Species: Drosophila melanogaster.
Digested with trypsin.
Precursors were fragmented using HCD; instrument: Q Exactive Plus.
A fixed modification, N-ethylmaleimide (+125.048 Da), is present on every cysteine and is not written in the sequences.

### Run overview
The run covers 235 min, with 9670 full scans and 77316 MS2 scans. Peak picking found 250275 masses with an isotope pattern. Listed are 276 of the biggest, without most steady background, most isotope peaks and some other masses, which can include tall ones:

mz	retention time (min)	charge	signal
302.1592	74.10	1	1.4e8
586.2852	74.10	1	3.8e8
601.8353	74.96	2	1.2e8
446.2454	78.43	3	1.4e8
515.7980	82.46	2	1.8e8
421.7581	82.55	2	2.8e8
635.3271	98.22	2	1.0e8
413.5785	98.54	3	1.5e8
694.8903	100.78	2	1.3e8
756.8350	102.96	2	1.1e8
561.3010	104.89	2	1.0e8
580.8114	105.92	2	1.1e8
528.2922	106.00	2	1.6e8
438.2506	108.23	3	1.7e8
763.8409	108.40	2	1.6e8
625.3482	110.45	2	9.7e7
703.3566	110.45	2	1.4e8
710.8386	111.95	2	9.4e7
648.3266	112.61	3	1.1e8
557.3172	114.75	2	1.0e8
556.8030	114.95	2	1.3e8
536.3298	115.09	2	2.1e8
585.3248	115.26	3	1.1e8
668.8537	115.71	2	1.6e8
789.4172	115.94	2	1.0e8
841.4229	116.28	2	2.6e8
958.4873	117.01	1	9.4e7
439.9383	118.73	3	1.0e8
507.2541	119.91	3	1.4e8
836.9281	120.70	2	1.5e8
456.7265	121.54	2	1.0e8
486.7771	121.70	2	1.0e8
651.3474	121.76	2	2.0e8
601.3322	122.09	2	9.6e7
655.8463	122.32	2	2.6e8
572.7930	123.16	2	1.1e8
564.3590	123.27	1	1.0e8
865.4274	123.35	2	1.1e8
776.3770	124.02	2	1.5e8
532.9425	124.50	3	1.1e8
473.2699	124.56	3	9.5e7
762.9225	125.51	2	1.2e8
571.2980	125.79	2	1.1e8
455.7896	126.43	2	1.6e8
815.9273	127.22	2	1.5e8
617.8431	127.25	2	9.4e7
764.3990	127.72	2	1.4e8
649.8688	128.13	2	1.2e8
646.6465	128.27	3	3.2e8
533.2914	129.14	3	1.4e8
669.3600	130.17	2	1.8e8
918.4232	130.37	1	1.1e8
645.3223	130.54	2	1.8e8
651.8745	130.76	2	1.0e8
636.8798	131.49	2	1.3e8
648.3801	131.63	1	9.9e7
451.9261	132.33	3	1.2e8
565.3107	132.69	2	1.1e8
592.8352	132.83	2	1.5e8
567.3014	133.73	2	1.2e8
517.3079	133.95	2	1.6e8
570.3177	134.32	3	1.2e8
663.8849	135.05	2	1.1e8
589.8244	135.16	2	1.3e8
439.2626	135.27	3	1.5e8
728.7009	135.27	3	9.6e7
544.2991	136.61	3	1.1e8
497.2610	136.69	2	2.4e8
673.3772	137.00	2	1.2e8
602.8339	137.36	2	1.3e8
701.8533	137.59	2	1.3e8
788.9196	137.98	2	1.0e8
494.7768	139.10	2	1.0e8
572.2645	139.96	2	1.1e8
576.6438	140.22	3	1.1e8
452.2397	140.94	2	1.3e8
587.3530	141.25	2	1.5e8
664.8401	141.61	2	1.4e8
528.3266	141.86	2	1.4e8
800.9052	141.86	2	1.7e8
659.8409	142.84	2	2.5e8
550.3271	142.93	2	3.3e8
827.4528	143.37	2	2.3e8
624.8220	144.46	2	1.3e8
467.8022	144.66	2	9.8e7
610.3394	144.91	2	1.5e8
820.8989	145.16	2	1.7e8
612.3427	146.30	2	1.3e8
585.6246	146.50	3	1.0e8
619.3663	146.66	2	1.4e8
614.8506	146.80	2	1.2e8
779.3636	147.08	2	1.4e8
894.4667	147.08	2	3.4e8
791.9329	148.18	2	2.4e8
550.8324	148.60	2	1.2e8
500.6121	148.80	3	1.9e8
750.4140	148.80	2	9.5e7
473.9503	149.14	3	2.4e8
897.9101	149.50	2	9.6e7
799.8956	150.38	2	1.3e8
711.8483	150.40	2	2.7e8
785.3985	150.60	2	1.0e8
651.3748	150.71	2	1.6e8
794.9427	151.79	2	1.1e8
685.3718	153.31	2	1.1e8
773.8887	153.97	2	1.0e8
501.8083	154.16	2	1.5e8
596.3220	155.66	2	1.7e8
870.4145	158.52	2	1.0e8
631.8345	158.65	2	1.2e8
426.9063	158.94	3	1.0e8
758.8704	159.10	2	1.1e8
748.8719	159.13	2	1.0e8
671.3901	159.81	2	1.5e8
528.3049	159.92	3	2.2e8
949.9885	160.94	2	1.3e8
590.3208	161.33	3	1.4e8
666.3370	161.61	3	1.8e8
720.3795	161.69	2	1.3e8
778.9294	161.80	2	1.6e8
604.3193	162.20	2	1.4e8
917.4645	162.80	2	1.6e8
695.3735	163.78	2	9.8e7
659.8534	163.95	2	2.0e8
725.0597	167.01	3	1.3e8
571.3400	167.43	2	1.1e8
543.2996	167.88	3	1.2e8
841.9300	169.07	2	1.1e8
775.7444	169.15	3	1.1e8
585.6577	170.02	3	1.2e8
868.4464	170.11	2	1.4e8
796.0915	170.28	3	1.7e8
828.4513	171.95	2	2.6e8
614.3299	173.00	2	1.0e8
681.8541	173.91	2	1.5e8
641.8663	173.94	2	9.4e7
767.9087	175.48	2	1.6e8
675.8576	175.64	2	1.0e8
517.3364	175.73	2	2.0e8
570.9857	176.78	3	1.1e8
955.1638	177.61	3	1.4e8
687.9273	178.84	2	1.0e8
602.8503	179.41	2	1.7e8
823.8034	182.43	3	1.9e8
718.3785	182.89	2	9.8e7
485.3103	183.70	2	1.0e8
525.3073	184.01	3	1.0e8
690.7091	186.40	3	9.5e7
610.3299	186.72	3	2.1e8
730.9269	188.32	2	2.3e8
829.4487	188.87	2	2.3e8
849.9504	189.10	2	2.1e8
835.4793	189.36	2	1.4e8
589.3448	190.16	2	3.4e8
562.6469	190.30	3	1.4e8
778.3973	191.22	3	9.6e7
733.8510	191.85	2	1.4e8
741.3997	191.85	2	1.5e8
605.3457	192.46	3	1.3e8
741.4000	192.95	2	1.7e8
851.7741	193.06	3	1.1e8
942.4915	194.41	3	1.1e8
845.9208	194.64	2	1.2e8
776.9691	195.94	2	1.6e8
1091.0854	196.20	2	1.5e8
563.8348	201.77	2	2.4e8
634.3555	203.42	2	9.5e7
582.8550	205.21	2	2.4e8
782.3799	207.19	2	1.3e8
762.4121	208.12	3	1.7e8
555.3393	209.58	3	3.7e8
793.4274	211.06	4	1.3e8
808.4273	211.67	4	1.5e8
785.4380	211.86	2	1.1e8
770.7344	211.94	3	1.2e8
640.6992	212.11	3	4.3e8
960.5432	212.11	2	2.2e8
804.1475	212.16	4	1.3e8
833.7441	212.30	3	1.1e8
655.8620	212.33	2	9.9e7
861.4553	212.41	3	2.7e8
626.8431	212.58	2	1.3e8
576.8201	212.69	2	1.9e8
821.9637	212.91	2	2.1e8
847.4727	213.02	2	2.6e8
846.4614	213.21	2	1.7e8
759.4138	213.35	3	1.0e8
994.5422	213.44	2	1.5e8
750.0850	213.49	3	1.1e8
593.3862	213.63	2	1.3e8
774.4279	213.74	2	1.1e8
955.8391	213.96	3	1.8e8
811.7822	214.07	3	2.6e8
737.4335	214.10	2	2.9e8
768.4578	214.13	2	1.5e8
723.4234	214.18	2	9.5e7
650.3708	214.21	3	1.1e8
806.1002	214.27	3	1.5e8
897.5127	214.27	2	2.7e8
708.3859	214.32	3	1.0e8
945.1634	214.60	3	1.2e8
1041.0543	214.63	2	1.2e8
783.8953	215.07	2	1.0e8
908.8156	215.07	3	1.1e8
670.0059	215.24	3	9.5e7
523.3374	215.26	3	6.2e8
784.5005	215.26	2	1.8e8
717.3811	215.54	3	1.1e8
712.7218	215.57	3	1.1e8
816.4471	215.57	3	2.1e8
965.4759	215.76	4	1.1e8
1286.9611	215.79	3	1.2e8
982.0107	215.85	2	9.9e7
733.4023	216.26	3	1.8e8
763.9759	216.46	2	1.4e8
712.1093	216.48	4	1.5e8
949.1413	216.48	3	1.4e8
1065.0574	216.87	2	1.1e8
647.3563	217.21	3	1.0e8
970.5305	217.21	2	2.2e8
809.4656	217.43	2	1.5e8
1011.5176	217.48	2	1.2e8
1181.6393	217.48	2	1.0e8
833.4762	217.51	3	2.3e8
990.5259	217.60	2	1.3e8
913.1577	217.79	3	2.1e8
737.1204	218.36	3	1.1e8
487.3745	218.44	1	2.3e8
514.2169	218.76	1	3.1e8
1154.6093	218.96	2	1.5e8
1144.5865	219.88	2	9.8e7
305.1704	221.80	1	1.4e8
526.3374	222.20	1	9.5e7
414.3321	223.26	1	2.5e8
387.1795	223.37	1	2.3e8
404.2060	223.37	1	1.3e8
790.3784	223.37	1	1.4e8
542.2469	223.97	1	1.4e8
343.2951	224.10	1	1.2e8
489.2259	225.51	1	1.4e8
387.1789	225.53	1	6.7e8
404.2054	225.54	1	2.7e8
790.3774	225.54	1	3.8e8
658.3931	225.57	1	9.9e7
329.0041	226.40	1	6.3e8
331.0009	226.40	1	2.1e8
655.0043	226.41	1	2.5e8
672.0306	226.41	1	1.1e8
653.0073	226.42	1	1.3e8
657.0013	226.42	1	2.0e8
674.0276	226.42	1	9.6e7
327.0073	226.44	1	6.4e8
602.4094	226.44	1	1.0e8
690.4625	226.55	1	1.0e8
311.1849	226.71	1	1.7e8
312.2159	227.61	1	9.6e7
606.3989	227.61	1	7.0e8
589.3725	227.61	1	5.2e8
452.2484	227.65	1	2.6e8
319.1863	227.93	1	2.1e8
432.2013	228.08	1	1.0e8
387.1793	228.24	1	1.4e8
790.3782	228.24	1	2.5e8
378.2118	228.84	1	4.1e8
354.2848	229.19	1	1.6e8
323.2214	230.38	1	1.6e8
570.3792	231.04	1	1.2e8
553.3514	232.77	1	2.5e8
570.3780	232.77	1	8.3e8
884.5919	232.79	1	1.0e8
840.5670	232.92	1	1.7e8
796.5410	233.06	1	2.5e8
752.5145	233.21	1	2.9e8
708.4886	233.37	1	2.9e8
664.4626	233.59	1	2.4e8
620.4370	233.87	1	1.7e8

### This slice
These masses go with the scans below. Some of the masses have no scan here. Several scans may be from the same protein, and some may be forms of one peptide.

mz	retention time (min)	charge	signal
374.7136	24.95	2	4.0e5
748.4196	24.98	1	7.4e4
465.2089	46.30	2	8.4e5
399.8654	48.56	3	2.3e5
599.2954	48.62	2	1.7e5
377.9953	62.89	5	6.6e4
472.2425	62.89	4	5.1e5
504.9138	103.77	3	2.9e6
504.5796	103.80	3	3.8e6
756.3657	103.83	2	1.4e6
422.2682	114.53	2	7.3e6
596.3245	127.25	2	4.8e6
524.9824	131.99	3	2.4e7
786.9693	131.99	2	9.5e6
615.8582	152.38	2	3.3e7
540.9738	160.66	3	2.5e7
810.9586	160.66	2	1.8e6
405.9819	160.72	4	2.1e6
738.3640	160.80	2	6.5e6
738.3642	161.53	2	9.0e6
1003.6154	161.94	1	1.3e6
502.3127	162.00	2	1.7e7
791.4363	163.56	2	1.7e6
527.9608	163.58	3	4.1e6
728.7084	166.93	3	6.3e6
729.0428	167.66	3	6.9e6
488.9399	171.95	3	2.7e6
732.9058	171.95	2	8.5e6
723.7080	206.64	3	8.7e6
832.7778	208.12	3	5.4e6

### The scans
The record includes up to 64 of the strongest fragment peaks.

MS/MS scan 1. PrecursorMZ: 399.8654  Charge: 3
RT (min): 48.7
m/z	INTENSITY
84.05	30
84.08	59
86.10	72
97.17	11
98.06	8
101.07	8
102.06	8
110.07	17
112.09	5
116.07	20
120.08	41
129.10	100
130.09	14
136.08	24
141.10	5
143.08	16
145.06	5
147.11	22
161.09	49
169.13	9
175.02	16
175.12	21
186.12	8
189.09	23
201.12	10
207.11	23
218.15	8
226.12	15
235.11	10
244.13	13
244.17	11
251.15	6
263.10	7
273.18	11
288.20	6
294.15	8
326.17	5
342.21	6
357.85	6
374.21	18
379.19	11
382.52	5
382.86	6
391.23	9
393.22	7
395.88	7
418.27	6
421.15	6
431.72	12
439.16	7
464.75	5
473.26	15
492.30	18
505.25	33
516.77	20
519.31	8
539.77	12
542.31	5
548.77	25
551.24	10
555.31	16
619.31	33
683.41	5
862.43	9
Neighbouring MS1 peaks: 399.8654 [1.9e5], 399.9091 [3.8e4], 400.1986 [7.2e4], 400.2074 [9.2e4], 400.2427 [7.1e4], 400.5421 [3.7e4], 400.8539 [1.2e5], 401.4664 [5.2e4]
Fragment assignments: 147.11 y1 +K, 294.15 y2 +M[+15.9949], 393.22 y3 +V, 619.31 y5 +PE, 374.21 y6^2 +K, 862.43 y7 +D, 431.72 y7^2, 505.25 y8^2 +F, 548.77 y9^2 +S, 189.09 b2 +TS, 129.10 y1-H2O, 130.09 y1-NH3, 555.31 y5-CH4SO, 683.41 y6-CH4SO, 342.21 y6-CH4SO^2, 473.26 y8-CH4SO^2, 516.77 y9-CH4SO^2, 539.77 y9-H2O^2, 161.09 a2, 326.17 int. PEV, 84.05 immonium E-H2O, 84.08 immonium K-NH3, 102.06 immonium E, 120.08 immonium F
Top hit: TSFDKPEVM[+15.9949]K
Reliability: 0.99
From: Membrane-associated protein Hem (Hem, P55162)

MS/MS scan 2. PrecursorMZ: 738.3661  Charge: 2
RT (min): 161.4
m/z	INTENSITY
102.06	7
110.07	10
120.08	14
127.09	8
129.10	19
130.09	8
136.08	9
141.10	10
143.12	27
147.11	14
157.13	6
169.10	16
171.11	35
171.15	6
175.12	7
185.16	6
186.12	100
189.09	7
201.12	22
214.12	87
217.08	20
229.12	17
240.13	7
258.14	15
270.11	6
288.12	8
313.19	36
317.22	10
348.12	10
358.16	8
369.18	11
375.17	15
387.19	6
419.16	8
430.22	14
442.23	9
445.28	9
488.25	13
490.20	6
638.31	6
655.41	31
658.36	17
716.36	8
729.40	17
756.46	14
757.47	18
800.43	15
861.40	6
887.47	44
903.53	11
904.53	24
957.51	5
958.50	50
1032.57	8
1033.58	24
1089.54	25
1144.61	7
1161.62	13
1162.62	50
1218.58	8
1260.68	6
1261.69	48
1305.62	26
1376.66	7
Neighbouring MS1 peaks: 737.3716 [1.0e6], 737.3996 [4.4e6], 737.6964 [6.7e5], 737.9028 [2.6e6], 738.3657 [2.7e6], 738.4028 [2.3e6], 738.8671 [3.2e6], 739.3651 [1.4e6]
Fragment assignments: 147.11 y1 +K, 375.17 y2 +C, 488.25 y3 +L, 658.36 y5 +GL, 729.40 y6 +A, 800.43 y7 +A, 887.47 y8 +S, 958.50 y9 +A, 1089.54 y10 +M, 1218.58 y11 +E, 1305.62 y12 +S, 1376.66 y13 +A, 171.11 b2 +VA, 258.14 b3 +S, 387.19 b4 +E, 129.10 y1-H2O, 130.09 y1-NH3, 240.13 b3-H2O, 369.18 b4-H2O, 143.12 a2, 270.11 int. ASE-H2O, 288.12 int. ASE, 313.19 int. AAGL, 348.12 int. SEM, 419.16 int. ASEM, 102.06 immonium E
Top hit: VASEMASAAGLLCK
Reliability: 0.99
From: Membrane-associated protein Hem (Hem, P55162)

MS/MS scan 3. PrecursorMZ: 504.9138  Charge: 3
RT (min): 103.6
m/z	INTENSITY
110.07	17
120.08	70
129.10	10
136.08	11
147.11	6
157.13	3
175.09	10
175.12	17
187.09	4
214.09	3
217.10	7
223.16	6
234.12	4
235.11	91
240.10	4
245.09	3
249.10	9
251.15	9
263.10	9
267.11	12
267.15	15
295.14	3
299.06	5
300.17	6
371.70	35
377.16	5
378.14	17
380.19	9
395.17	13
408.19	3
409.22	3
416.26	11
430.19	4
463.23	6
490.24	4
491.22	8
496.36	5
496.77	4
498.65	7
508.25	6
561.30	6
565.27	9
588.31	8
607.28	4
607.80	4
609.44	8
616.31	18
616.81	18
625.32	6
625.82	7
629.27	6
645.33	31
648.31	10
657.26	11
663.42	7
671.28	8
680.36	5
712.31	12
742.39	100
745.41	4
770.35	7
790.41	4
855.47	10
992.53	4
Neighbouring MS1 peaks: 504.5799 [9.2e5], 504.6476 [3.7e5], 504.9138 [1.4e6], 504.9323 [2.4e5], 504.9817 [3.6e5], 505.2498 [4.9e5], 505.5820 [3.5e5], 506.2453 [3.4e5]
Fragment assignments: 175.12 y1 +R, 416.26 y3 +QI, 588.31 y5 +GD, 645.33 y6 +G, 742.39 y7 +P, 371.70 y7^2, 855.47 y8 +L, 992.53 y9 +H, 496.77 y9^2, 625.32 y11^2 +QE, 263.10 b2 +DF, 657.26 b5 +QEH, 770.35 b6 +L, 491.22 b9^2 +PGG, 616.31 y11-H2O^2, 616.81 y11-NH3^2, 245.09 b2-H2O, 235.11 a2, 629.27 a5, 223.16 int. HL-CO, 249.10 int. EH-H2O, 251.15 int. HL, 267.11 int. EH, 377.16 int. QEH-H2O, 380.19 int. EHL, 395.17 int. QEH, 508.25 int. QEHL, 110.07 immonium H, 120.08 immonium F, 625.82 y11^2 13C
Top hit: DFQEHLPGGDQIR at M+1
Reliability: 0.99
From: Membrane-associated protein Hem (Hem, P55162)

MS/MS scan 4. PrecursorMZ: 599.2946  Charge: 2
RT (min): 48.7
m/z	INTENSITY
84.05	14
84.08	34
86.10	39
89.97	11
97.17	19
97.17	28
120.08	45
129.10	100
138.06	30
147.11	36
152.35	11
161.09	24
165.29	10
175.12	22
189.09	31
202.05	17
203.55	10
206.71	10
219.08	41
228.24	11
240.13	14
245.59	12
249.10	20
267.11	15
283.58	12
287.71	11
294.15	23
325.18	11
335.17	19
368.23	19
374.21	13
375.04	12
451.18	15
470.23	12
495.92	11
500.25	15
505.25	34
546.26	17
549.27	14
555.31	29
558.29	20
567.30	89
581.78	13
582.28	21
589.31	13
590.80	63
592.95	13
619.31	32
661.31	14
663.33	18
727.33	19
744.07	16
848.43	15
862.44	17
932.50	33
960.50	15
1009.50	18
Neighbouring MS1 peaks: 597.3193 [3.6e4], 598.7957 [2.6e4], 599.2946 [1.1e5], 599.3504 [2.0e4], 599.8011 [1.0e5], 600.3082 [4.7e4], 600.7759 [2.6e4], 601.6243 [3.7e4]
Same neutral mass as scan 1, at another charge and at about the same time. The peaks in common include scan 1's b2, y1, y2, y5, y6^2, y7 and y8^2.
Fragment assignments: 147.11 y1 +K, 294.15 y2 +M[+15.9949], 619.31 y5 +PEV, 374.21 y6^2 +K, 862.44 y7 +D, 1009.50 y8 +F, 505.25 y8^2, 189.09 b2 +TS, 451.18 b4 +FD, 129.10 y1-H2O, 555.31 y5-CH4SO, 161.09 a2, 567.30 precursor-CH4SO^2, 84.05 immonium E-H2O, 84.08 immonium K-NH3, 120.08 immonium F
Top hit: TSFDKPEVM[+15.9949]K
Reliability: 0.99
From: Membrane-associated protein Hem (Hem, P55162)

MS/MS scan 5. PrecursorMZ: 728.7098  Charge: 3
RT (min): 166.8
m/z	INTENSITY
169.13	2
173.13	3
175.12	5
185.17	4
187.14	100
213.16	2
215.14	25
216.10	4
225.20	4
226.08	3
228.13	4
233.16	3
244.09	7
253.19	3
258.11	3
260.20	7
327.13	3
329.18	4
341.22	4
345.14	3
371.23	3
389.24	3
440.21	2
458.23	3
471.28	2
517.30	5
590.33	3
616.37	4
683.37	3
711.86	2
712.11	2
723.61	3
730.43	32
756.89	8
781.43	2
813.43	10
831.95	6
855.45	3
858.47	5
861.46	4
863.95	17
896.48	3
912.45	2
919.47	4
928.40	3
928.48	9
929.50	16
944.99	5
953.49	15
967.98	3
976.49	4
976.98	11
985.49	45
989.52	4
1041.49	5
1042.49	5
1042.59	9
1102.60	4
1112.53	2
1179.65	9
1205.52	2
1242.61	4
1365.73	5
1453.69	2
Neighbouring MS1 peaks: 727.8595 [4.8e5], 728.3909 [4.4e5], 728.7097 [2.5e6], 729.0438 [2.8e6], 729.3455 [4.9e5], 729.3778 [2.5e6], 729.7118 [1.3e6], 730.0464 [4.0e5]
Fragment assignments: 260.20 y2 +LK, 389.24 y3 +E, 517.30 y4 +Q, 616.37 y5 +V, 858.47 y7 +NQ, 929.50 y8 +A, 1042.59 y9 +I, 1179.65 y10 +H, 590.33 y10^2, 1365.73 y11 +W, 683.37 y11^2, 756.89 y12^2 +M[+15.9949], 813.43 y13^2 +L, 863.95 y14^2 +T, 928.48 y15^2 +E, 985.49 y16^2 +N, 215.14 b2 +TL, 329.18 b3 +N, 458.23 b4 +E, 371.23 y3-H2O, 781.43 y13-CH4SO^2, 831.95 y14-CH4SO^2, 896.48 y15-CH4SO^2, 919.47 y15-H2O^2, 953.49 y16-CH4SO^2, 976.49 y16-H2O^2, 976.98 y16-NH3^2, 440.21 b4-H2O, 187.14 a2, 216.10 int. NE-CO, 226.08 int. NE-H2O, 228.13 int. LN, 244.09 int. NE, 258.11 int. QE, 327.13 int. NET-H2O, 345.14 int. NET
Top hit: TLNETLM[+15.9949]WHIANQVQELK
Reliability: 0.99
From: Membrane-associated protein Hem (Hem, P55162)

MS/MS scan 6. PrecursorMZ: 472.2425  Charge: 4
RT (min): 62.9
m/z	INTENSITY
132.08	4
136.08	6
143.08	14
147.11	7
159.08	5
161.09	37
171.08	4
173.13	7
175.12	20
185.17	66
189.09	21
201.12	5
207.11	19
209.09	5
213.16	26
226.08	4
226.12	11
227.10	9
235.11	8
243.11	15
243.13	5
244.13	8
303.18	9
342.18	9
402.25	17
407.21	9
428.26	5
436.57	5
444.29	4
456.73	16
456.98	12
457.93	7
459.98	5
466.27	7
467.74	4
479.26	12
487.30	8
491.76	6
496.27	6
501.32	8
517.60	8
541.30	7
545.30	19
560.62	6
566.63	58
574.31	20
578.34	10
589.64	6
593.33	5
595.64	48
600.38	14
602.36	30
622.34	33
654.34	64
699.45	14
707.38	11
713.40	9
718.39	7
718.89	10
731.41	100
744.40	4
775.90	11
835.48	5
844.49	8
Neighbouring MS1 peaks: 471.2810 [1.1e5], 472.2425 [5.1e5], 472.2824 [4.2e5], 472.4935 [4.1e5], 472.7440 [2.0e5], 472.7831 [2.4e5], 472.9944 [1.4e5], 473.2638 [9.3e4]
Relative to scan 4, this peptide measures about 688.37 Da heavier. The peaks in common include that scan's b2. Shifted by that mass, divided by the ion's charge: that scan's y1 to 835.48 (y6 here), y6^2 to 718.39 (y11^2 here).
Fragment assignments: 175.12 y1 +R, 578.34 y4 +QFK, 707.38 y5 +E, 835.48 y6 +K, 491.76 y7^2 +M[+15.9949], 541.30 y8^2 +V, 654.34 y10^2 +PE, 436.57 y10^3, 718.39 y11^2 +K, 479.26 y11^3, 775.90 y12^2 +D, 517.60 y12^3, 566.63 y13^3 +F, 595.64 y14^3 +S, 189.09 b2 +TS, 622.34 y10-CH4SO^2, 171.08 b2-H2O, 161.09 a2, 467.74 precursor-H2O^4, 718.89 y11^2 13C
Top hit: TSFDKPEVM[+15.9949]KEQFKR
Reliability: 0.99
From: Membrane-associated protein Hem (Hem, P55162)
Probably co-isolated: VIETVVQR/2 at m/z 472.28, with 213.16 b2, 303.18 y2, 402.25 y3, 501.32 y4, 602.36 y5, 731.41 y6, 844.49 y7

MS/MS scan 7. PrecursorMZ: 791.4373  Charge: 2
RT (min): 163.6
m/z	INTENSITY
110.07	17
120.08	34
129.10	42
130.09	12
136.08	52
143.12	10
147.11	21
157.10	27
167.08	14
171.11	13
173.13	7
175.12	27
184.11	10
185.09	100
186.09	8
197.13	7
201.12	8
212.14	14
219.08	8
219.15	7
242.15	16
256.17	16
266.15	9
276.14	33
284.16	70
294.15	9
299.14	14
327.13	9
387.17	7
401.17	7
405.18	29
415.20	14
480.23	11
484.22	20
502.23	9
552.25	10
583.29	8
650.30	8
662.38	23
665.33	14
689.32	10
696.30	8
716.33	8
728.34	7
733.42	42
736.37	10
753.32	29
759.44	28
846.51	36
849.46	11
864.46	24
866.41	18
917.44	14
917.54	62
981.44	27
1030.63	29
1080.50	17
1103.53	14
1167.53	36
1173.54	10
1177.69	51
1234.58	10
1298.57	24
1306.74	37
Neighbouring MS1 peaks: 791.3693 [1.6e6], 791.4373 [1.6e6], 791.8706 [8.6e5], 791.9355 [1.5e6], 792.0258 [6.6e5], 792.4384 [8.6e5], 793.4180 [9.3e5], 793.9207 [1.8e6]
Fragment assignments: 175.12 y1 +R, 662.38 y6, 733.42 y7 +A, 846.51 y8 +L, 917.54 y9 +A, 1030.63 y10 +L, 1177.69 y11 +F, 1306.74 y12 +E, 276.14 b2 +M[+15.9949]K, 405.18 b3 +E, 552.25 b4 +F, 665.33 b5 +L, 736.37 b6 +A, 849.46 b7 +L, 212.14 b2-CH4SO, 387.17 b3-H2O, 759.44 precursor-CH4SO^2, 256.17 int. ALA, 120.08 immonium F
Top hit: M[+15.9949]KEFLALASSSLLR
Reliability: 0.99
From: Membrane-associated protein Hem (Hem, P55162)

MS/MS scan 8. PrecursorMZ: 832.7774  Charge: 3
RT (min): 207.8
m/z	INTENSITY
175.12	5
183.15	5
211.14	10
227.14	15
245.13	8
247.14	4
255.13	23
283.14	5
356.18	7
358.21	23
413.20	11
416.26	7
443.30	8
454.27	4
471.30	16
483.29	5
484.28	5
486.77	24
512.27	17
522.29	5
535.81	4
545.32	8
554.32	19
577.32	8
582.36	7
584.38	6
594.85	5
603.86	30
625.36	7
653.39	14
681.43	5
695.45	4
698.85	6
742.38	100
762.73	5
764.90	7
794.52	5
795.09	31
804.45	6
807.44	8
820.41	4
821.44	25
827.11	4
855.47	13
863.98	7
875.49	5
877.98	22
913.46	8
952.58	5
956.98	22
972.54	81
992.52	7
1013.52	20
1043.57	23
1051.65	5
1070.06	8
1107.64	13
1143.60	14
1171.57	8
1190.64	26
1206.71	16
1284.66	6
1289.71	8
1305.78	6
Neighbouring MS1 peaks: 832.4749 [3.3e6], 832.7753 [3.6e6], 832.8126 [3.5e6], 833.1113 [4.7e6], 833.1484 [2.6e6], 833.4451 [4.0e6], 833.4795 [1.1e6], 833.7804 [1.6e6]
Fragment assignments: 175.12 y1 +R, 416.26 y3 +QI, 742.38 y7, 855.47 y8 +L, 992.52 y9 +H, 698.85 y12^2 +FQE, 820.41 y14^2 +KD, 913.46 y16^2 +SV, 956.98 y17^2 +S, 1013.52 y18^2 +L, 1070.06 y19^2 +L, 1143.60 y20^2 +F, 762.73 y20^3, 795.09 y21^3 +P, 211.14 b2 +IP, 358.21 b3 +F, 471.30 b4 +L, 584.38 b5 +L, 821.44 b14^2, 877.98 b15^2 +L, 183.15 a2, 443.30 a4, 827.11 precursor-NH3^3
Top hit: IPFLLSSVKDFQEHLPGGDQIR
Reliability: 0.99
From: Membrane-associated protein Hem (Hem, P55162)

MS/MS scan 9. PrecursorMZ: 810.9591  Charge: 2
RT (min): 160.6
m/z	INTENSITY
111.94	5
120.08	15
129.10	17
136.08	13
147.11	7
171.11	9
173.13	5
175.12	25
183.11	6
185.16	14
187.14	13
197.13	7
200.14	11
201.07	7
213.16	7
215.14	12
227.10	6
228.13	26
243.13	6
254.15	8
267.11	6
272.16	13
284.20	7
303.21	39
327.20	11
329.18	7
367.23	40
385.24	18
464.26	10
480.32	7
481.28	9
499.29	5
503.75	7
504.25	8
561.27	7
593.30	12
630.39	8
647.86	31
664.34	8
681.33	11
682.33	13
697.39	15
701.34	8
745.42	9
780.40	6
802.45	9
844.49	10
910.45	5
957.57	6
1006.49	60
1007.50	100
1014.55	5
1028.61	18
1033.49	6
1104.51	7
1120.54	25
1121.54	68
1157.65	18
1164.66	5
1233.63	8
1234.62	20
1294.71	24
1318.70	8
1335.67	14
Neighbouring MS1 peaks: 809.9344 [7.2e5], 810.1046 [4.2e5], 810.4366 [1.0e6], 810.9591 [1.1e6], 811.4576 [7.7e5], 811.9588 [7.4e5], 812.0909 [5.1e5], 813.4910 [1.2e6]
Fragment assignments: 175.12 y1 +R, 303.21 y2 +K, 630.39 y5 +VLD, 745.42 y6 +D, 844.49 y7 +V, 957.57 y8 +L, 1028.61 y9 +A, 1157.65 y10 +E, 1294.71 y11 +H, 647.86 y11^2, 697.39 y12^2 +V, 228.13 b2 +NL, 327.20 b3 +V, 464.26 b4 +H, 593.30 b5 +E, 664.34 b6 +A, 1318.70 b12, 200.14 a2, 802.45 precursor-NH3^2
Top hit: NLVHEALVDVLDKR
Reliability: 0.99
From: Membrane-associated protein Hem (Hem, P55162)
Probably co-isolated: IGITINPEVSFSGQR/2 at m/z 809.43, with 171.11 b2, 284.20 b3, 385.24 b4, 681.33 y6, 780.40 y7, 1006.49 y9, 1120.54 y10, 1233.63 y11

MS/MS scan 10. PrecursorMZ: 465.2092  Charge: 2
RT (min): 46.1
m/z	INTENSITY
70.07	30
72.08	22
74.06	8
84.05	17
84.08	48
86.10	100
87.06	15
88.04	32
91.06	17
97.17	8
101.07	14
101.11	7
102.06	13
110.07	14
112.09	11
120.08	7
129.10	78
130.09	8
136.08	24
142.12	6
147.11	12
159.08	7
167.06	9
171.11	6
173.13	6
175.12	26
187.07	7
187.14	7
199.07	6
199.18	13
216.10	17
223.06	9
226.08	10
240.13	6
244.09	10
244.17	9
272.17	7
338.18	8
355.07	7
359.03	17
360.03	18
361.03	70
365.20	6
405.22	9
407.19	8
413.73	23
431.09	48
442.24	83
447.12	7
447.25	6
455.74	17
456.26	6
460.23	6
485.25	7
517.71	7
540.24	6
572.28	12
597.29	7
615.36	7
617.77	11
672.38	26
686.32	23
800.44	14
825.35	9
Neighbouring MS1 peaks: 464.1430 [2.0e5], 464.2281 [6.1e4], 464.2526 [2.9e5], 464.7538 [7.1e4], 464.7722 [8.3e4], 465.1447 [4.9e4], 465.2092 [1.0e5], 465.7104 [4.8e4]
Fragment assignments: 175.12 y1 +R, 338.18 y2 +Y, 485.25 y3 +F, 572.28 y4 +S, 686.32 y5 +N, 244.09 b2 +NE, 226.08 b2-H2O, 87.06 a1, 216.10 a2, 84.05 immonium E-H2O, 102.06 immonium E, 112.09 immonium R-NH3, 120.08 immonium F, 136.08 immonium Y
Top hit: NENSFYR
Reliability: 0.90
From: Membrane-associated protein Hem (Hem, P55162)

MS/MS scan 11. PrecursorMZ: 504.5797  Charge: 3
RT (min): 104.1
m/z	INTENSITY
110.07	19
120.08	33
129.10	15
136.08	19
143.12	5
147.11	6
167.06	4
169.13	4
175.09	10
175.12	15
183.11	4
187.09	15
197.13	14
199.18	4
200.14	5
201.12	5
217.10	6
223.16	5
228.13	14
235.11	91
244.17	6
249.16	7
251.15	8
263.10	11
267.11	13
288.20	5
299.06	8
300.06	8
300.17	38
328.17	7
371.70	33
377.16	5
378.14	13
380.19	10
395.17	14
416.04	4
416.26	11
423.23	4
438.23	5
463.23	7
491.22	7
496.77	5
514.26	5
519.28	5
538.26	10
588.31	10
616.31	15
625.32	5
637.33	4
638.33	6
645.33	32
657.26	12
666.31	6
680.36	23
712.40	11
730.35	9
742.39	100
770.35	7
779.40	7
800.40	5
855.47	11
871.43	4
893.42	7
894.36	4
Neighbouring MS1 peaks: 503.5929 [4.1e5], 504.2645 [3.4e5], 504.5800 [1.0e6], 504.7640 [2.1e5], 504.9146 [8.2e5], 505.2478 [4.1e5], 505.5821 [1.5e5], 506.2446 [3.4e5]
Relative to scan 8, this peptide measures about 984.59 Da lighter. Shared peaks include that scan's y1, y3, y7 and y8.
Fragment assignments: 175.12 y1 +R, 288.20 y2 +I, 416.26 y3 +Q, 588.31 y5 +GD, 645.33 y6 +G, 742.39 y7 +P, 371.70 y7^2, 855.47 y8 +L, 496.77 y9^2 +H, 625.32 y11^2 +QE, 263.10 b2 +DF, 657.26 b5 +QEH, 770.35 b6 +L, 491.22 b9^2 +PGG, 514.26 y4-NH3, 616.31 y11-H2O^2, 235.11 a2, 223.16 int. HL-CO, 251.15 int. HL, 267.11 int. EH, 377.16 int. QEH-H2O, 380.19 int. EHL, 395.17 int. QEH, 110.07 immonium H, 120.08 immonium F
Top hit: DFQEHLPGGDQIR
Reliability: 0.99
From: Membrane-associated protein Hem (Hem, P55162)

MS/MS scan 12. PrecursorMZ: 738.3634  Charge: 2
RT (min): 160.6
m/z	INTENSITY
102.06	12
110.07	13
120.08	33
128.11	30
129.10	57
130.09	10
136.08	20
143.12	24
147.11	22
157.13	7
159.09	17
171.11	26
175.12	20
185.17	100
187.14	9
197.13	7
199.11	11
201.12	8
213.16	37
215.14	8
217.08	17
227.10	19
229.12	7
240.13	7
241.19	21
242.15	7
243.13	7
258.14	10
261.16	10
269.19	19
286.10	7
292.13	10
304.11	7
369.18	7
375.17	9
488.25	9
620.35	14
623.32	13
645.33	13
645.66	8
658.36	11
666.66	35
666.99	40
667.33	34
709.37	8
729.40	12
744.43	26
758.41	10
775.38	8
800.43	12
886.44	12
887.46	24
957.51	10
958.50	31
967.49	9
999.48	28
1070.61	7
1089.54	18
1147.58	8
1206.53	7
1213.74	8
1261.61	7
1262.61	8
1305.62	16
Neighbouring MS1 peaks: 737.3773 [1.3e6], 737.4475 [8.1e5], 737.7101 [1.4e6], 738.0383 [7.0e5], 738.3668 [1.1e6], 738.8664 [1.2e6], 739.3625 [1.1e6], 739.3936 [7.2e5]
Same precursor as scan 2. The peaks in common include scan 2's y3, y5, y6, y7, y8, y9, y10 and y12.
Fragment assignments: 147.11 y1 +K, 375.17 y2 +C, 488.25 y3 +L, 658.36 y5 +GL, 729.40 y6 +A, 800.43 y7 +A, 887.46 y8 +S, 958.50 y9 +A, 1089.54 y10 +M, 1305.62 y12 +SE, 171.11 b2 +VA, 258.14 b3 +S, 129.10 y1-H2O, 130.09 y1-NH3, 240.13 b3-H2O, 369.18 b4-H2O, 143.12 a2, 242.15 int. AGL, 102.06 immonium E
Top hit: VASEMASAAGLLCK
Reliability: 0.99
From: Membrane-associated protein Hem (Hem, P55162)

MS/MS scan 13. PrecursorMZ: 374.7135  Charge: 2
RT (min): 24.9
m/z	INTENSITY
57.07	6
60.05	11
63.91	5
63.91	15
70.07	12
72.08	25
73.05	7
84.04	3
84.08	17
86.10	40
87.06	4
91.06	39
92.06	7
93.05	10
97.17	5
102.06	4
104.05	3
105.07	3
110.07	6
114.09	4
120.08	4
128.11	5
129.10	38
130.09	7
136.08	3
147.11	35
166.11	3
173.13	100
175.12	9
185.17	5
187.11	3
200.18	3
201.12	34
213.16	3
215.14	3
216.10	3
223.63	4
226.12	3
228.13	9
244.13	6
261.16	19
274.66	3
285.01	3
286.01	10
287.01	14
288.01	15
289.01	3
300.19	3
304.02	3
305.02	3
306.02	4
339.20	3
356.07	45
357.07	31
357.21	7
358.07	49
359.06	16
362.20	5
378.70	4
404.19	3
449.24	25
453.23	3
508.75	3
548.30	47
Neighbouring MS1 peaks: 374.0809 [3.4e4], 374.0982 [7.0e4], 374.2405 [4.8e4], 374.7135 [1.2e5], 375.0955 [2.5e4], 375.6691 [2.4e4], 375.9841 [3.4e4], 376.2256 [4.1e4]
Fragment assignments: 147.11 y1 +K, 261.16 y2 +N, 362.20 y3 +T, 449.24 y4 +S, 548.30 y5 +V, 274.66 y5^2, 201.12 b2 +SL, 300.19 b3 +V, 129.10 y1-H2O, 130.09 y1-NH3, 244.13 y2-NH3, 60.05 a1, 173.13 a2, 185.17 int. LV-CO, 187.11 int. VS, 213.16 int. LV, 216.10 int. TN, 72.08 immonium V, 84.08 immonium K-NH3, 86.10 immonium L/I, 87.06 immonium N
Top hit: SLVSTNK
Reliability: 0.95
From: Membrane-associated protein Hem (Hem, P55162)

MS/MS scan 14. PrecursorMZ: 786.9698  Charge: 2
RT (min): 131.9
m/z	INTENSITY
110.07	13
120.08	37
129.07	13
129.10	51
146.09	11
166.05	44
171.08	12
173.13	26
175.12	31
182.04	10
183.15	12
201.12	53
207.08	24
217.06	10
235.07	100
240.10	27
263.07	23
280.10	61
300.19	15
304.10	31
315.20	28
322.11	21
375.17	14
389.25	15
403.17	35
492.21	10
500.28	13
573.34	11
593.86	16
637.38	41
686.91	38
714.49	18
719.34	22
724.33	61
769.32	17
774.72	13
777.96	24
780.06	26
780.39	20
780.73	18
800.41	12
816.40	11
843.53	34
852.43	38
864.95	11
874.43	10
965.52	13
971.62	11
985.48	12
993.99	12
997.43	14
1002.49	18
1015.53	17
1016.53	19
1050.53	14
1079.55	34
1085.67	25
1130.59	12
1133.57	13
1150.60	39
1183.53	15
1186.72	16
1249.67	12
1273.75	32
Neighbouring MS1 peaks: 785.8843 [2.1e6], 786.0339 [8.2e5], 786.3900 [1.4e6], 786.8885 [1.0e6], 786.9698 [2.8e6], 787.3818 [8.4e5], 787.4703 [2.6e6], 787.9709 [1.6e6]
Against scan 13, the neutral mass is about 824.51 Da heavier. The peaks in common include scan 13's b2 and b3. Shifted by that mass, divided by the ion's charge: scan 13's y1 to 971.62 (y8 here), y2 to 1085.67 (y9 here), y3 to 1186.72 (y10 here), y4 to 1273.75 (y11 here), y5^2 to 686.91 (y12^2 here).
Fragment assignments: 175.12 y1 +R, 389.25 y3 +TL, 714.49 y6 +VLI, 843.53 y7 +E, 971.62 y8 +K, 1085.67 y9 +N, 1186.72 y10 +T, 593.86 y10^2, 1273.75 y11 +S, 637.38 y11^2, 686.91 y12^2 +V, 201.12 b2 +SL, 300.19 b3 +V, 173.13 a2, 777.96 precursor-H2O^2
Top hit: SLVSTNKEVLITLR
Reliability: 0.99
From: Membrane-associated protein Hem (Hem, P55162)
Probably co-isolated: M[+15.9949]SSVANIKPLSFNM[+15.9949]/2 at m/z 785.88, with 166.05 y1, 235.07 b2, 280.10 y2, 322.11 b3, 492.21 b5, 719.34 b7, 724.33 y6, 852.43 y7, 965.52 y8, 1079.55 y9, 1150.60 y10, 1249.67 y11

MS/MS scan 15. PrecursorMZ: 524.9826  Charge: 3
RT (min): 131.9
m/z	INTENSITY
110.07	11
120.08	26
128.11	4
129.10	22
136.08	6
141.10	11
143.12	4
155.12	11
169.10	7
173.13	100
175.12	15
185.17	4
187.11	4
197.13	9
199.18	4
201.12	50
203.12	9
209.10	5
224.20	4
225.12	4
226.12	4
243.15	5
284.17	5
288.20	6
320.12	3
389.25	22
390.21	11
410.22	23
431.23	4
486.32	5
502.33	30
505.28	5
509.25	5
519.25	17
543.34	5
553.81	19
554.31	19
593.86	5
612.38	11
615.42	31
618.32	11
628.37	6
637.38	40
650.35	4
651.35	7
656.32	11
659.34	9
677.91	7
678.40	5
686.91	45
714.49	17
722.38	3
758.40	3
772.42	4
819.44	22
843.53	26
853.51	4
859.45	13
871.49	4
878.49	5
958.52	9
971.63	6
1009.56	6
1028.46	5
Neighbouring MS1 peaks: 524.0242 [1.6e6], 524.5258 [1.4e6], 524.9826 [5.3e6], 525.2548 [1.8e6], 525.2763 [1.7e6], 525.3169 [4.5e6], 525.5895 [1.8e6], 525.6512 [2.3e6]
Same neutral mass as scan 14, in a different charge state and at about the same time. Recurring here: scan 14's y1, y3, y6, y7, y8, y10^2, y11^2 and y12^2.
Fragment assignments: 175.12 y1 +R, 288.20 y2 +L, 389.25 y3 +T, 502.33 y4 +I, 615.42 y5 +L, 714.49 y6 +V, 843.53 y7 +E, 971.63 y8 +K, 486.32 y8^2, 543.34 y9^2 +N, 593.86 y10^2 +T, 637.38 y11^2 +S, 686.91 y12^2 +V, 201.12 b2 +SL, 859.45 b8, 958.52 b9 +V, 628.37 y11-H2O^2, 677.91 y12-H2O^2, 678.40 y12-NH3^2, 173.13 a2, 169.10 int. VS-H2O, 187.11 int. VS, 243.15 int. NK, 431.23 int. STNK
Top hit: SLVSTNKEVLITLR
Reliability: 0.99
From: Membrane-associated protein Hem (Hem, P55162)

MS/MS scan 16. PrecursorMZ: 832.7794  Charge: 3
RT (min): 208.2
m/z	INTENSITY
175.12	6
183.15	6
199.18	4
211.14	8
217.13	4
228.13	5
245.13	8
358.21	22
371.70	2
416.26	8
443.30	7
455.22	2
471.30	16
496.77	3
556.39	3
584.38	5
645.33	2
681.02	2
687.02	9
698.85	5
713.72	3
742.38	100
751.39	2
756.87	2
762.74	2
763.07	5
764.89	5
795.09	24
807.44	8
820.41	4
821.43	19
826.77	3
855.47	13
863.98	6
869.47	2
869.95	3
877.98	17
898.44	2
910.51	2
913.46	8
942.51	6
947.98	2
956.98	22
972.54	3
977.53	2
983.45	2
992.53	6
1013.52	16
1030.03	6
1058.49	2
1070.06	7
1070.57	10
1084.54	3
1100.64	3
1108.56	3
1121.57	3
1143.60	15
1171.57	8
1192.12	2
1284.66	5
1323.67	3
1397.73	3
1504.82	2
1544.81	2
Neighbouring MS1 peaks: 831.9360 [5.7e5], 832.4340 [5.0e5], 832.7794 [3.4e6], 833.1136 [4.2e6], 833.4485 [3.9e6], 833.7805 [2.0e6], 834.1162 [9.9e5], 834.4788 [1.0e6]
The same precursor as scan 8 and at about the same time. The peaks in common include scan 8's y14^2, y16^2, y17^2, y18^2, y19^2, y20^2, y20^3 and y21^3.
Fragment assignments: 175.12 y1 +R, 416.26 y3 +QI, 645.33 y6 +GGD, 742.38 y7 +P, 371.70 y7^2, 855.47 y8 +L, 992.53 y9 +H, 496.77 y9^2, 1121.57 y10 +E, 698.85 y12^2 +FQ, 820.41 y14^2 +KD, 869.95 y15^2 +V, 913.46 y16^2 +S, 956.98 y17^2 +S, 1013.52 y18^2 +L, 1070.06 y19^2 +L, 713.72 y19^3, 1143.60 y20^2 +F, 762.74 y20^3, 1192.12 y21^2 +P, 795.09 y21^3, 211.14 b2 +IP, 358.21 b3 +F, 471.30 b4 +L, 584.38 b5 +L, 1100.64 b10, 1504.82 b13 +FQE, 821.43 b14^2 +H, 877.98 b15^2 +L, 947.98 y17-H2O^2, 869.47 b15-NH3^2, 183.15 a2, 443.30 a4, 556.39 a5, 826.77 precursor-H2O^3, 217.13 int. PF-CO, 245.13 int. PF, 763.07 y20^3 13C, 1070.57 y19^2 13C
Top hit: IPFLLSSVKDFQEHLPGGDQIR
Reliability: 0.99
From: Membrane-associated protein Hem (Hem, P55162)

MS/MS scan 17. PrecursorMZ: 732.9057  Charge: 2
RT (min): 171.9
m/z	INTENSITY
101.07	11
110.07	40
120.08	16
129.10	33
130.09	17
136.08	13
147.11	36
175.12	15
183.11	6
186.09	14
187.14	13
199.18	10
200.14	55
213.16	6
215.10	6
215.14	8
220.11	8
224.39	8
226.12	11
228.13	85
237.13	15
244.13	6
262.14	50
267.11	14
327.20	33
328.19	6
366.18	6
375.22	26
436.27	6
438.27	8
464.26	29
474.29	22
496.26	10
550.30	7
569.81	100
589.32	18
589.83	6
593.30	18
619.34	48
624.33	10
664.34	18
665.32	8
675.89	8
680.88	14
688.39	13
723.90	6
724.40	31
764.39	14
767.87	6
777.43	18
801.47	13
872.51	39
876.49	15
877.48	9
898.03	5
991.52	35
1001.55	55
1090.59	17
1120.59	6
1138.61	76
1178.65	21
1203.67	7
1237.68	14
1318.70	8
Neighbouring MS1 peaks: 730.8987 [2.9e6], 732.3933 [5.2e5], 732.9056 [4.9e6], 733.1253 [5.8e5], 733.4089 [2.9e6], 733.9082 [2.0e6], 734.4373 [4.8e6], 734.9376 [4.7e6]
Compared with scan 9, the neutral mass is about 156.11 Da lighter. Shared peaks include scan 9's b2, b3, b4, b5, b6 and b12. Moved by the same mass: scan 9's y2 to 147.11 (y1 here), y5 to 474.29 (y4 here), y6 to 589.32 (y5 here), y7 to 688.39 (y6 here), y8 to 801.47 (y7 here).
Fragment assignments: 147.11 y1 +K, 262.14 y2 +D, 375.22 y3 +L, 474.29 y4 +V, 589.32 y5 +D, 688.39 y6 +V, 801.47 y7 +L, 872.51 y8 +A, 1001.55 y9 +E, 1138.61 y10 +H, 569.81 y10^2, 1237.68 y11 +V, 619.34 y11^2, 675.89 y12^2 +L, 228.13 b2 +NL, 327.20 b3 +V, 464.26 b4 +H, 593.30 b5 +E, 664.34 b6 +A, 777.43 b7 +L, 876.49 b8 +V, 991.52 b9 +D, 496.26 b9^2, 1090.59 b10 +V, 1203.67 b11 +L, 1318.70 b12 +D, 129.10 y1-H2O, 130.09 y1-NH3, 244.13 y2-H2O, 1120.59 y10-H2O, 200.14 a2, 436.27 a4, 723.90 precursor-H2O^2, 724.40 precursor-NH3^2, 213.16 int. LV, 215.10 int. VD, 237.13 int. VH, 267.11 int. HE, 328.19 int. LVD, 366.18 int. VHE, 110.07 immonium H
Top hit: NLVHEALVDVLDK
Reliability: 0.99
From: Membrane-associated protein Hem (Hem, P55162)

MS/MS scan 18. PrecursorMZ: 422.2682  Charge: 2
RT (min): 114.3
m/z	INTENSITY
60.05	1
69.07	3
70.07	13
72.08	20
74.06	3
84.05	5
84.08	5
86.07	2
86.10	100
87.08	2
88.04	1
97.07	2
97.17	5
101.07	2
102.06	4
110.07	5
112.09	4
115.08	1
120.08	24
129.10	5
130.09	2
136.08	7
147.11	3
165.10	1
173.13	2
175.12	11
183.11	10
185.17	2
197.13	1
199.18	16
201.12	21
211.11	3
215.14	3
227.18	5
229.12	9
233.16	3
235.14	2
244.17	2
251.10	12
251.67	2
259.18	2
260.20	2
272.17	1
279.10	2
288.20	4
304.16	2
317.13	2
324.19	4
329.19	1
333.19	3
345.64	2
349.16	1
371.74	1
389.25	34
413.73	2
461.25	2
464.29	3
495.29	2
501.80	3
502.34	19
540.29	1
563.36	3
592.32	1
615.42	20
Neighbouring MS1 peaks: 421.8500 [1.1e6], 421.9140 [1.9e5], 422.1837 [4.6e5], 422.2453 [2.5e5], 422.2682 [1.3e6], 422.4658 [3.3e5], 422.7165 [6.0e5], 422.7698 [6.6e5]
Against scan 15, the neutral mass is about 729.40 Da lighter. The peaks in common include that scan's y1, y2, y3, y4 and y5. Shifted by that mass: scan 15's b9 to 229.12 (b2 here).
Fragment assignments: 175.12 y1 +R, 288.20 y2 +L, 389.25 y3 +T, 502.34 y4 +I, 251.67 y4^2, 615.42 y5 +L, 229.12 b2 +EV, 211.11 b2-H2O, 324.19 b3-H2O, 102.06 a1, 201.12 a2, 197.13 int. IT-H2O, 199.18 int. LI-CO, 215.14 int. IT, 227.18 int. LI, 72.08 immonium V, 74.06 immonium T, 84.05 immonium E-H2O, 86.10 immonium L/I, 112.09 immonium R-NH3
Top hit: EVLITLR
Reliability: 0.80
From: Membrane-associated protein Hem (Hem, P55162), if the peptide is right

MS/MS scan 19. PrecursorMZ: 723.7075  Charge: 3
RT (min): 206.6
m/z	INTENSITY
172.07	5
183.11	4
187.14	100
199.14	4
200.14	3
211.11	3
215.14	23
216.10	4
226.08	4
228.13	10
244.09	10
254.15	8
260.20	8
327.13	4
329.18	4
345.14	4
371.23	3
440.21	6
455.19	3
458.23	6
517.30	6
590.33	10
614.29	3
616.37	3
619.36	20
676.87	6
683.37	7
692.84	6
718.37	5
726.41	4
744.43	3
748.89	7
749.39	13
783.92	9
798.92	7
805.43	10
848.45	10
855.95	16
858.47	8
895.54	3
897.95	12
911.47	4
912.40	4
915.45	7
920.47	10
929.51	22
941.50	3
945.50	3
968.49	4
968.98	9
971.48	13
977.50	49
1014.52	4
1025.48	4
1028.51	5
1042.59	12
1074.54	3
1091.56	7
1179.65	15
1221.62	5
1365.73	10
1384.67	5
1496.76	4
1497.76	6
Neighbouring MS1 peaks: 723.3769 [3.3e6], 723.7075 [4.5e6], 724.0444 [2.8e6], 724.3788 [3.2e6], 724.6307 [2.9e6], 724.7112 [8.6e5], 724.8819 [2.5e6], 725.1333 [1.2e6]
Fragment assignments: 260.20 y2 +LK, 517.30 y4 +QE, 616.37 y5 +V, 744.43 y6 +Q, 858.47 y7 +N, 929.51 y8 +A, 1042.59 y9 +I, 1179.65 y10 +H, 590.33 y10^2, 1365.73 y11 +W, 683.37 y11^2, 1496.76 y12 +M, 748.89 y12^2, 805.43 y13^2 +L, 855.95 y14^2 +T, 920.47 y15^2 +E, 977.50 y16^2 +N, 215.14 b2 +TL, 329.18 b3 +N, 458.23 b4 +E, 371.23 y3-H2O, 726.41 y6-H2O, 911.47 y15-H2O^2, 968.49 y16-H2O^2, 968.98 y16-NH3^2, 440.21 b4-H2O, 1221.62 b10-H2O, 187.14 a2, 200.14 int. LN-CO, 216.10 int. NE-CO, 226.08 int. NE-H2O, 228.13 int. LN, 244.09 int. NE, 327.13 int. NET-H2O, 345.14 int. NET, 455.19 int. MWH, 749.39 y12^2 13C, 1497.76 y12 13C
Top hit: TLNETLMWHIANQVQELK at M+1
Reliability: 0.90
From: Membrane-associated protein Hem (Hem, P55162)

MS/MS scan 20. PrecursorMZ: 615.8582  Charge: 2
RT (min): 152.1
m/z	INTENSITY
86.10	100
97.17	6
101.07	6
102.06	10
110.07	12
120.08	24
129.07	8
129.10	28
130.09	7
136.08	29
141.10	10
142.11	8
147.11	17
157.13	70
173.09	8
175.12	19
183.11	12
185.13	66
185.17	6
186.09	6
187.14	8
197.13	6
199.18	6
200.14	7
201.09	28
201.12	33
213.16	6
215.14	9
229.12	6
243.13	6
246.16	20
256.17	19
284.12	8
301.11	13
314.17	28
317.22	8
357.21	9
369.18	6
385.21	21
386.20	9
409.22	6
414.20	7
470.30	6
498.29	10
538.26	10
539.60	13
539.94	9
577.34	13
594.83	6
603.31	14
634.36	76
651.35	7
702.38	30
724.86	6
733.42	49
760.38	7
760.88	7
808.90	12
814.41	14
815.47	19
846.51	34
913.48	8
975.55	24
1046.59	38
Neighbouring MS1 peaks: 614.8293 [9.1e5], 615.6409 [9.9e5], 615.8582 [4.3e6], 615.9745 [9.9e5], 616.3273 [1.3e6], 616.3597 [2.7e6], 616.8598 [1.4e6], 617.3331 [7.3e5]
Fragment assignments: 147.11 y1 +K, 317.22 y3 +GI, 577.34 y5 +PY, 634.36 y6 +G, 733.42 y7 +V, 846.51 y8 +L, 975.55 y9 +E, 1046.59 y10 +A, 185.13 b2 +AL, 256.17 b3 +A, 385.21 b4 +E, 498.29 b5 +L, 129.10 y1-H2O, 130.09 y1-NH3, 157.13 a2, 357.21 a4, 470.30 a5, 173.09 int. AE-CO, 185.17 int. LV-CO, 201.09 int. AE, 213.16 int. LV, 215.14 int. EL-CO, 243.13 int. EL, 314.17 int. LAE, 86.10 immonium L/I, 102.06 immonium E, 136.08 immonium Y
Top hit: ALAELVGPYGIK
Reliability: 0.99
From: Membrane-associated protein Hem (Hem, P55162)

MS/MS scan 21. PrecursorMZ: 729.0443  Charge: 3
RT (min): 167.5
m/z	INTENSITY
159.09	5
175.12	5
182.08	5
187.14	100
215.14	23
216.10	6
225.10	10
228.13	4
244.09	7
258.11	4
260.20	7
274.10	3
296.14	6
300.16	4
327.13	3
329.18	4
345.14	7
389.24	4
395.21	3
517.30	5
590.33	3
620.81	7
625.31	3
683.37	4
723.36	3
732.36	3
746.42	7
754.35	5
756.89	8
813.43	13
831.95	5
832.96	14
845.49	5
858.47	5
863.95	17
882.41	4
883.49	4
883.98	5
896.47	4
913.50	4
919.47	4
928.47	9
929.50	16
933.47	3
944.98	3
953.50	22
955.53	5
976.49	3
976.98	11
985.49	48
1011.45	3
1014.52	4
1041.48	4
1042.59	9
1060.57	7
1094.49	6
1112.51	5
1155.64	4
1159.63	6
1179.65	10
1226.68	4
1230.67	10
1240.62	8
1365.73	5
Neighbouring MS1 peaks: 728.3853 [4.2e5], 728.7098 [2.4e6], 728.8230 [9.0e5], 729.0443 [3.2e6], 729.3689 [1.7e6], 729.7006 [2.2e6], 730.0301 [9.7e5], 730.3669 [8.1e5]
Fragment assignments: 260.20 y2 +LK, 389.24 y3 +E, 517.30 y4 +Q, 858.47 y7 +NQV, 929.50 y8 +A, 1042.59 y9 +I, 1179.65 y10 +H, 590.33 y10^2, 1365.73 y11 +W, 683.37 y11^2, 756.89 y12^2 +M[+15.9949], 813.43 y13^2 +L, 863.95 y14^2 +T, 928.47 y15^2 +E, 985.49 y16^2 +N, 215.14 b2 +TL, 329.18 b3 +N, 831.95 y14-CH4SO^2, 896.47 y15-CH4SO^2, 919.47 y15-H2O^2, 953.50 y16-CH4SO^2, 976.49 y16-H2O^2, 976.98 y16-NH3^2, 187.14 a2, 216.10 int. NE-CO, 228.13 int. LN, 244.09 int. NE, 258.11 int. QE, 159.09 immonium W
Top hit: TLNETLM[+15.9949]WHIANQVQELK at M+1
Reliability: 0.99
From: Membrane-associated protein Hem (Hem, P55162)

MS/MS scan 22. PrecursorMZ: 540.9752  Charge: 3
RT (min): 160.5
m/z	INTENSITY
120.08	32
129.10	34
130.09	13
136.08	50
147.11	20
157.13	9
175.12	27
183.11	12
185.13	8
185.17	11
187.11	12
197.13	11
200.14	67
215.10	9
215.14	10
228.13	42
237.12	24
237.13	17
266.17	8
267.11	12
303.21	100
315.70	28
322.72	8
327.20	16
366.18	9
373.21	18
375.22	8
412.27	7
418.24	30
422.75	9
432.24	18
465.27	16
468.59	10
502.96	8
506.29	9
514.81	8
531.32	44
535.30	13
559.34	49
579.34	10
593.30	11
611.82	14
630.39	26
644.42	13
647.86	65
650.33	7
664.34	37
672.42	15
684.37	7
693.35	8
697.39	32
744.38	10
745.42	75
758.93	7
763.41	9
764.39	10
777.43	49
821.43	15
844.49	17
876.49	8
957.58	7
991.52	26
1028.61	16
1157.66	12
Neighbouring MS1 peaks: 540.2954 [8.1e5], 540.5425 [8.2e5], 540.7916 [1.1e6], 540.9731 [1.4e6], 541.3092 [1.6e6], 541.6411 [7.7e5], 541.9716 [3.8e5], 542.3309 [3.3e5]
Same neutral mass as scan 9, in a different charge state and at about the same time. Shared peaks include scan 9's y5, y6, y7, y8, y9, y10, y11^2 and y12^2.
Fragment assignments: 175.12 y1 +R, 303.21 y2 +K, 418.24 y3 +D, 531.32 y4 +L, 266.17 y4^2, 630.39 y5 +V, 315.70 y5^2, 745.42 y6 +D, 373.21 y6^2, 844.49 y7 +V, 422.75 y7^2, 957.58 y8 +L, 1028.61 y9 +A, 514.81 y9^2, 1157.66 y10 +E, 579.34 y10^2, 647.86 y11^2 +H, 432.24 y11^3, 697.39 y12^2 +V, 465.27 y12^3, 502.96 y13^3 +L, 228.13 b2 +NL, 327.20 b3 +V, 593.30 b5 +HE, 664.34 b6 +A, 777.43 b7 +L, 876.49 b8 +V, 991.52 b9 +D, 200.14 a2, 535.30 precursor-NH3^3, 157.13 int. AL-CO, 185.13 int. AL, 187.11 int. VD-CO, 215.10 int. VD, 237.13 int. VH, 267.11 int. HE, 366.18 int. VHE
Top hit: NLVHEALVDVLDKR
Reliability: 0.99
From: Membrane-associated protein Hem (Hem, P55162)

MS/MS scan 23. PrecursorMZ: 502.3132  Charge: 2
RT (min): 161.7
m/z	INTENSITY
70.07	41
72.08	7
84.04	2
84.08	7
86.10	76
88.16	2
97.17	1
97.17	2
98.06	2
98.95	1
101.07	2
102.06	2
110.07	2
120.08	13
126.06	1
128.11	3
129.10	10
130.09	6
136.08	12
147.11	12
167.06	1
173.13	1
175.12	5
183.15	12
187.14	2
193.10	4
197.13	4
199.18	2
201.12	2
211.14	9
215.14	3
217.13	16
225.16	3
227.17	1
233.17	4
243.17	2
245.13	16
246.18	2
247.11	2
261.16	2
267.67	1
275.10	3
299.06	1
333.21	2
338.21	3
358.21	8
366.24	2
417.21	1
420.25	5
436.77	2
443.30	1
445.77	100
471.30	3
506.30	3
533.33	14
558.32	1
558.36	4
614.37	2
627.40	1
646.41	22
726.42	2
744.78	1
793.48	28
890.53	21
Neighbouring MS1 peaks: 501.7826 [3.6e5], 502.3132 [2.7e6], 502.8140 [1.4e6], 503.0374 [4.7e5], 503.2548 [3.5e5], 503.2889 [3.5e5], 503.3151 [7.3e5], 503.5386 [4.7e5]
Relative to scan 8, the neutral mass is about 1492.70 Da lighter. Shared peaks include that scan's b2, b3 and b4.
Fragment assignments: 147.11 y1 +K, 246.18 y2 +V, 333.21 y3 +S, 420.25 y4 +S, 533.33 y5 +L, 646.41 y6 +L, 793.48 y7 +F, 890.53 y8 +P, 445.77 y8^2, 211.14 b2 +IP, 358.21 b3 +F, 471.30 b4 +L, 129.10 y1-H2O, 130.09 y1-NH3, 436.77 y8-H2O^2, 183.15 a2, 443.30 a4, 173.13 int. LS-CO, 199.18 int. LL-CO, 201.12 int. LS, 217.13 int. PF-CO, 227.17 int. LL, 233.17 int. FL-CO, 245.13 int. PF, 261.16 int. FL, 70.07 immonium P, 72.08 immonium V, 84.08 immonium K-NH3, 86.10 immonium L/I, 120.08 immonium F
Top hit: IPFLLSSVK
Reliability: 0.99
From: Membrane-associated protein Hem (Hem, P55162)

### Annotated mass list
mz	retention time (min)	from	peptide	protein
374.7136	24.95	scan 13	SLVSTNK	Hem
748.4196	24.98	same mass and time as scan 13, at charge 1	SLVSTNK	Hem
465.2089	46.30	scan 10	NENSFYR	Hem
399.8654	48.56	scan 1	TSFDKPEVM[+15.9949]K	Hem
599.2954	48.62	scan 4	TSFDKPEVM[+15.9949]K	Hem
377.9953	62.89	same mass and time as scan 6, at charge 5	TSFDKPEVM[+15.9949]KEQFKR	Hem
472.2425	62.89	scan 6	TSFDKPEVM[+15.9949]KEQFKR	Hem
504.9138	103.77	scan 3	DFQEHLPGGDQIR at M+1	Hem
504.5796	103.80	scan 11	DFQEHLPGGDQIR	Hem
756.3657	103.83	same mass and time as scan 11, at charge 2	DFQEHLPGGDQIR	Hem
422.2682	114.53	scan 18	EVLITLR (uncertain)	Hem, if the peptide is right
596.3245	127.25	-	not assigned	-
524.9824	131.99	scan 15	SLVSTNKEVLITLR	Hem
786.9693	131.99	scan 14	SLVSTNKEVLITLR	Hem
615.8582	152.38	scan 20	ALAELVGPYGIK	Hem
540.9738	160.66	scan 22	NLVHEALVDVLDKR	Hem
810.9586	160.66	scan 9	NLVHEALVDVLDKR	Hem
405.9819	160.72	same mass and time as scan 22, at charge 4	NLVHEALVDVLDKR	Hem
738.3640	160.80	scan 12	VASEMASAAGLLCK	Hem
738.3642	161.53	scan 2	VASEMASAAGLLCK	Hem
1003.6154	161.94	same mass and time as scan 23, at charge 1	IPFLLSSVK	Hem
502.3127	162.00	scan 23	IPFLLSSVK	Hem
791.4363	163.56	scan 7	M[+15.9949]KEFLALASSSLLR	Hem
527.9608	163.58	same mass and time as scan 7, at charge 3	M[+15.9949]KEFLALASSSLLR	Hem
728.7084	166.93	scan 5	TLNETLM[+15.9949]WHIANQVQELK	Hem
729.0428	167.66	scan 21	TLNETLM[+15.9949]WHIANQVQELK at M+1	Hem
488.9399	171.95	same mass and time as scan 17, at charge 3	NLVHEALVDVLDK	Hem
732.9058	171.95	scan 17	NLVHEALVDVLDK	Hem
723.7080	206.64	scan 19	TLNETLMWHIANQVQELK at M+1	Hem
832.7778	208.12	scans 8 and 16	IPFLLSSVKDFQEHLPGGDQIR	Hem

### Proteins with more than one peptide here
- Scans 1, 2, 3, 4, 5, 6, 7, 8, 9, 10, 11, 12, 13, 14, 15, 16, 17, 19, 20, 21, 22 and 23: 14 peptides of Membrane-associated protein Hem (Hem, P55162). These scans cover residues 838-896, 918-967, 1008-1014 and 1051-1064 of its 1126 residues. Scan 18 may belong here too.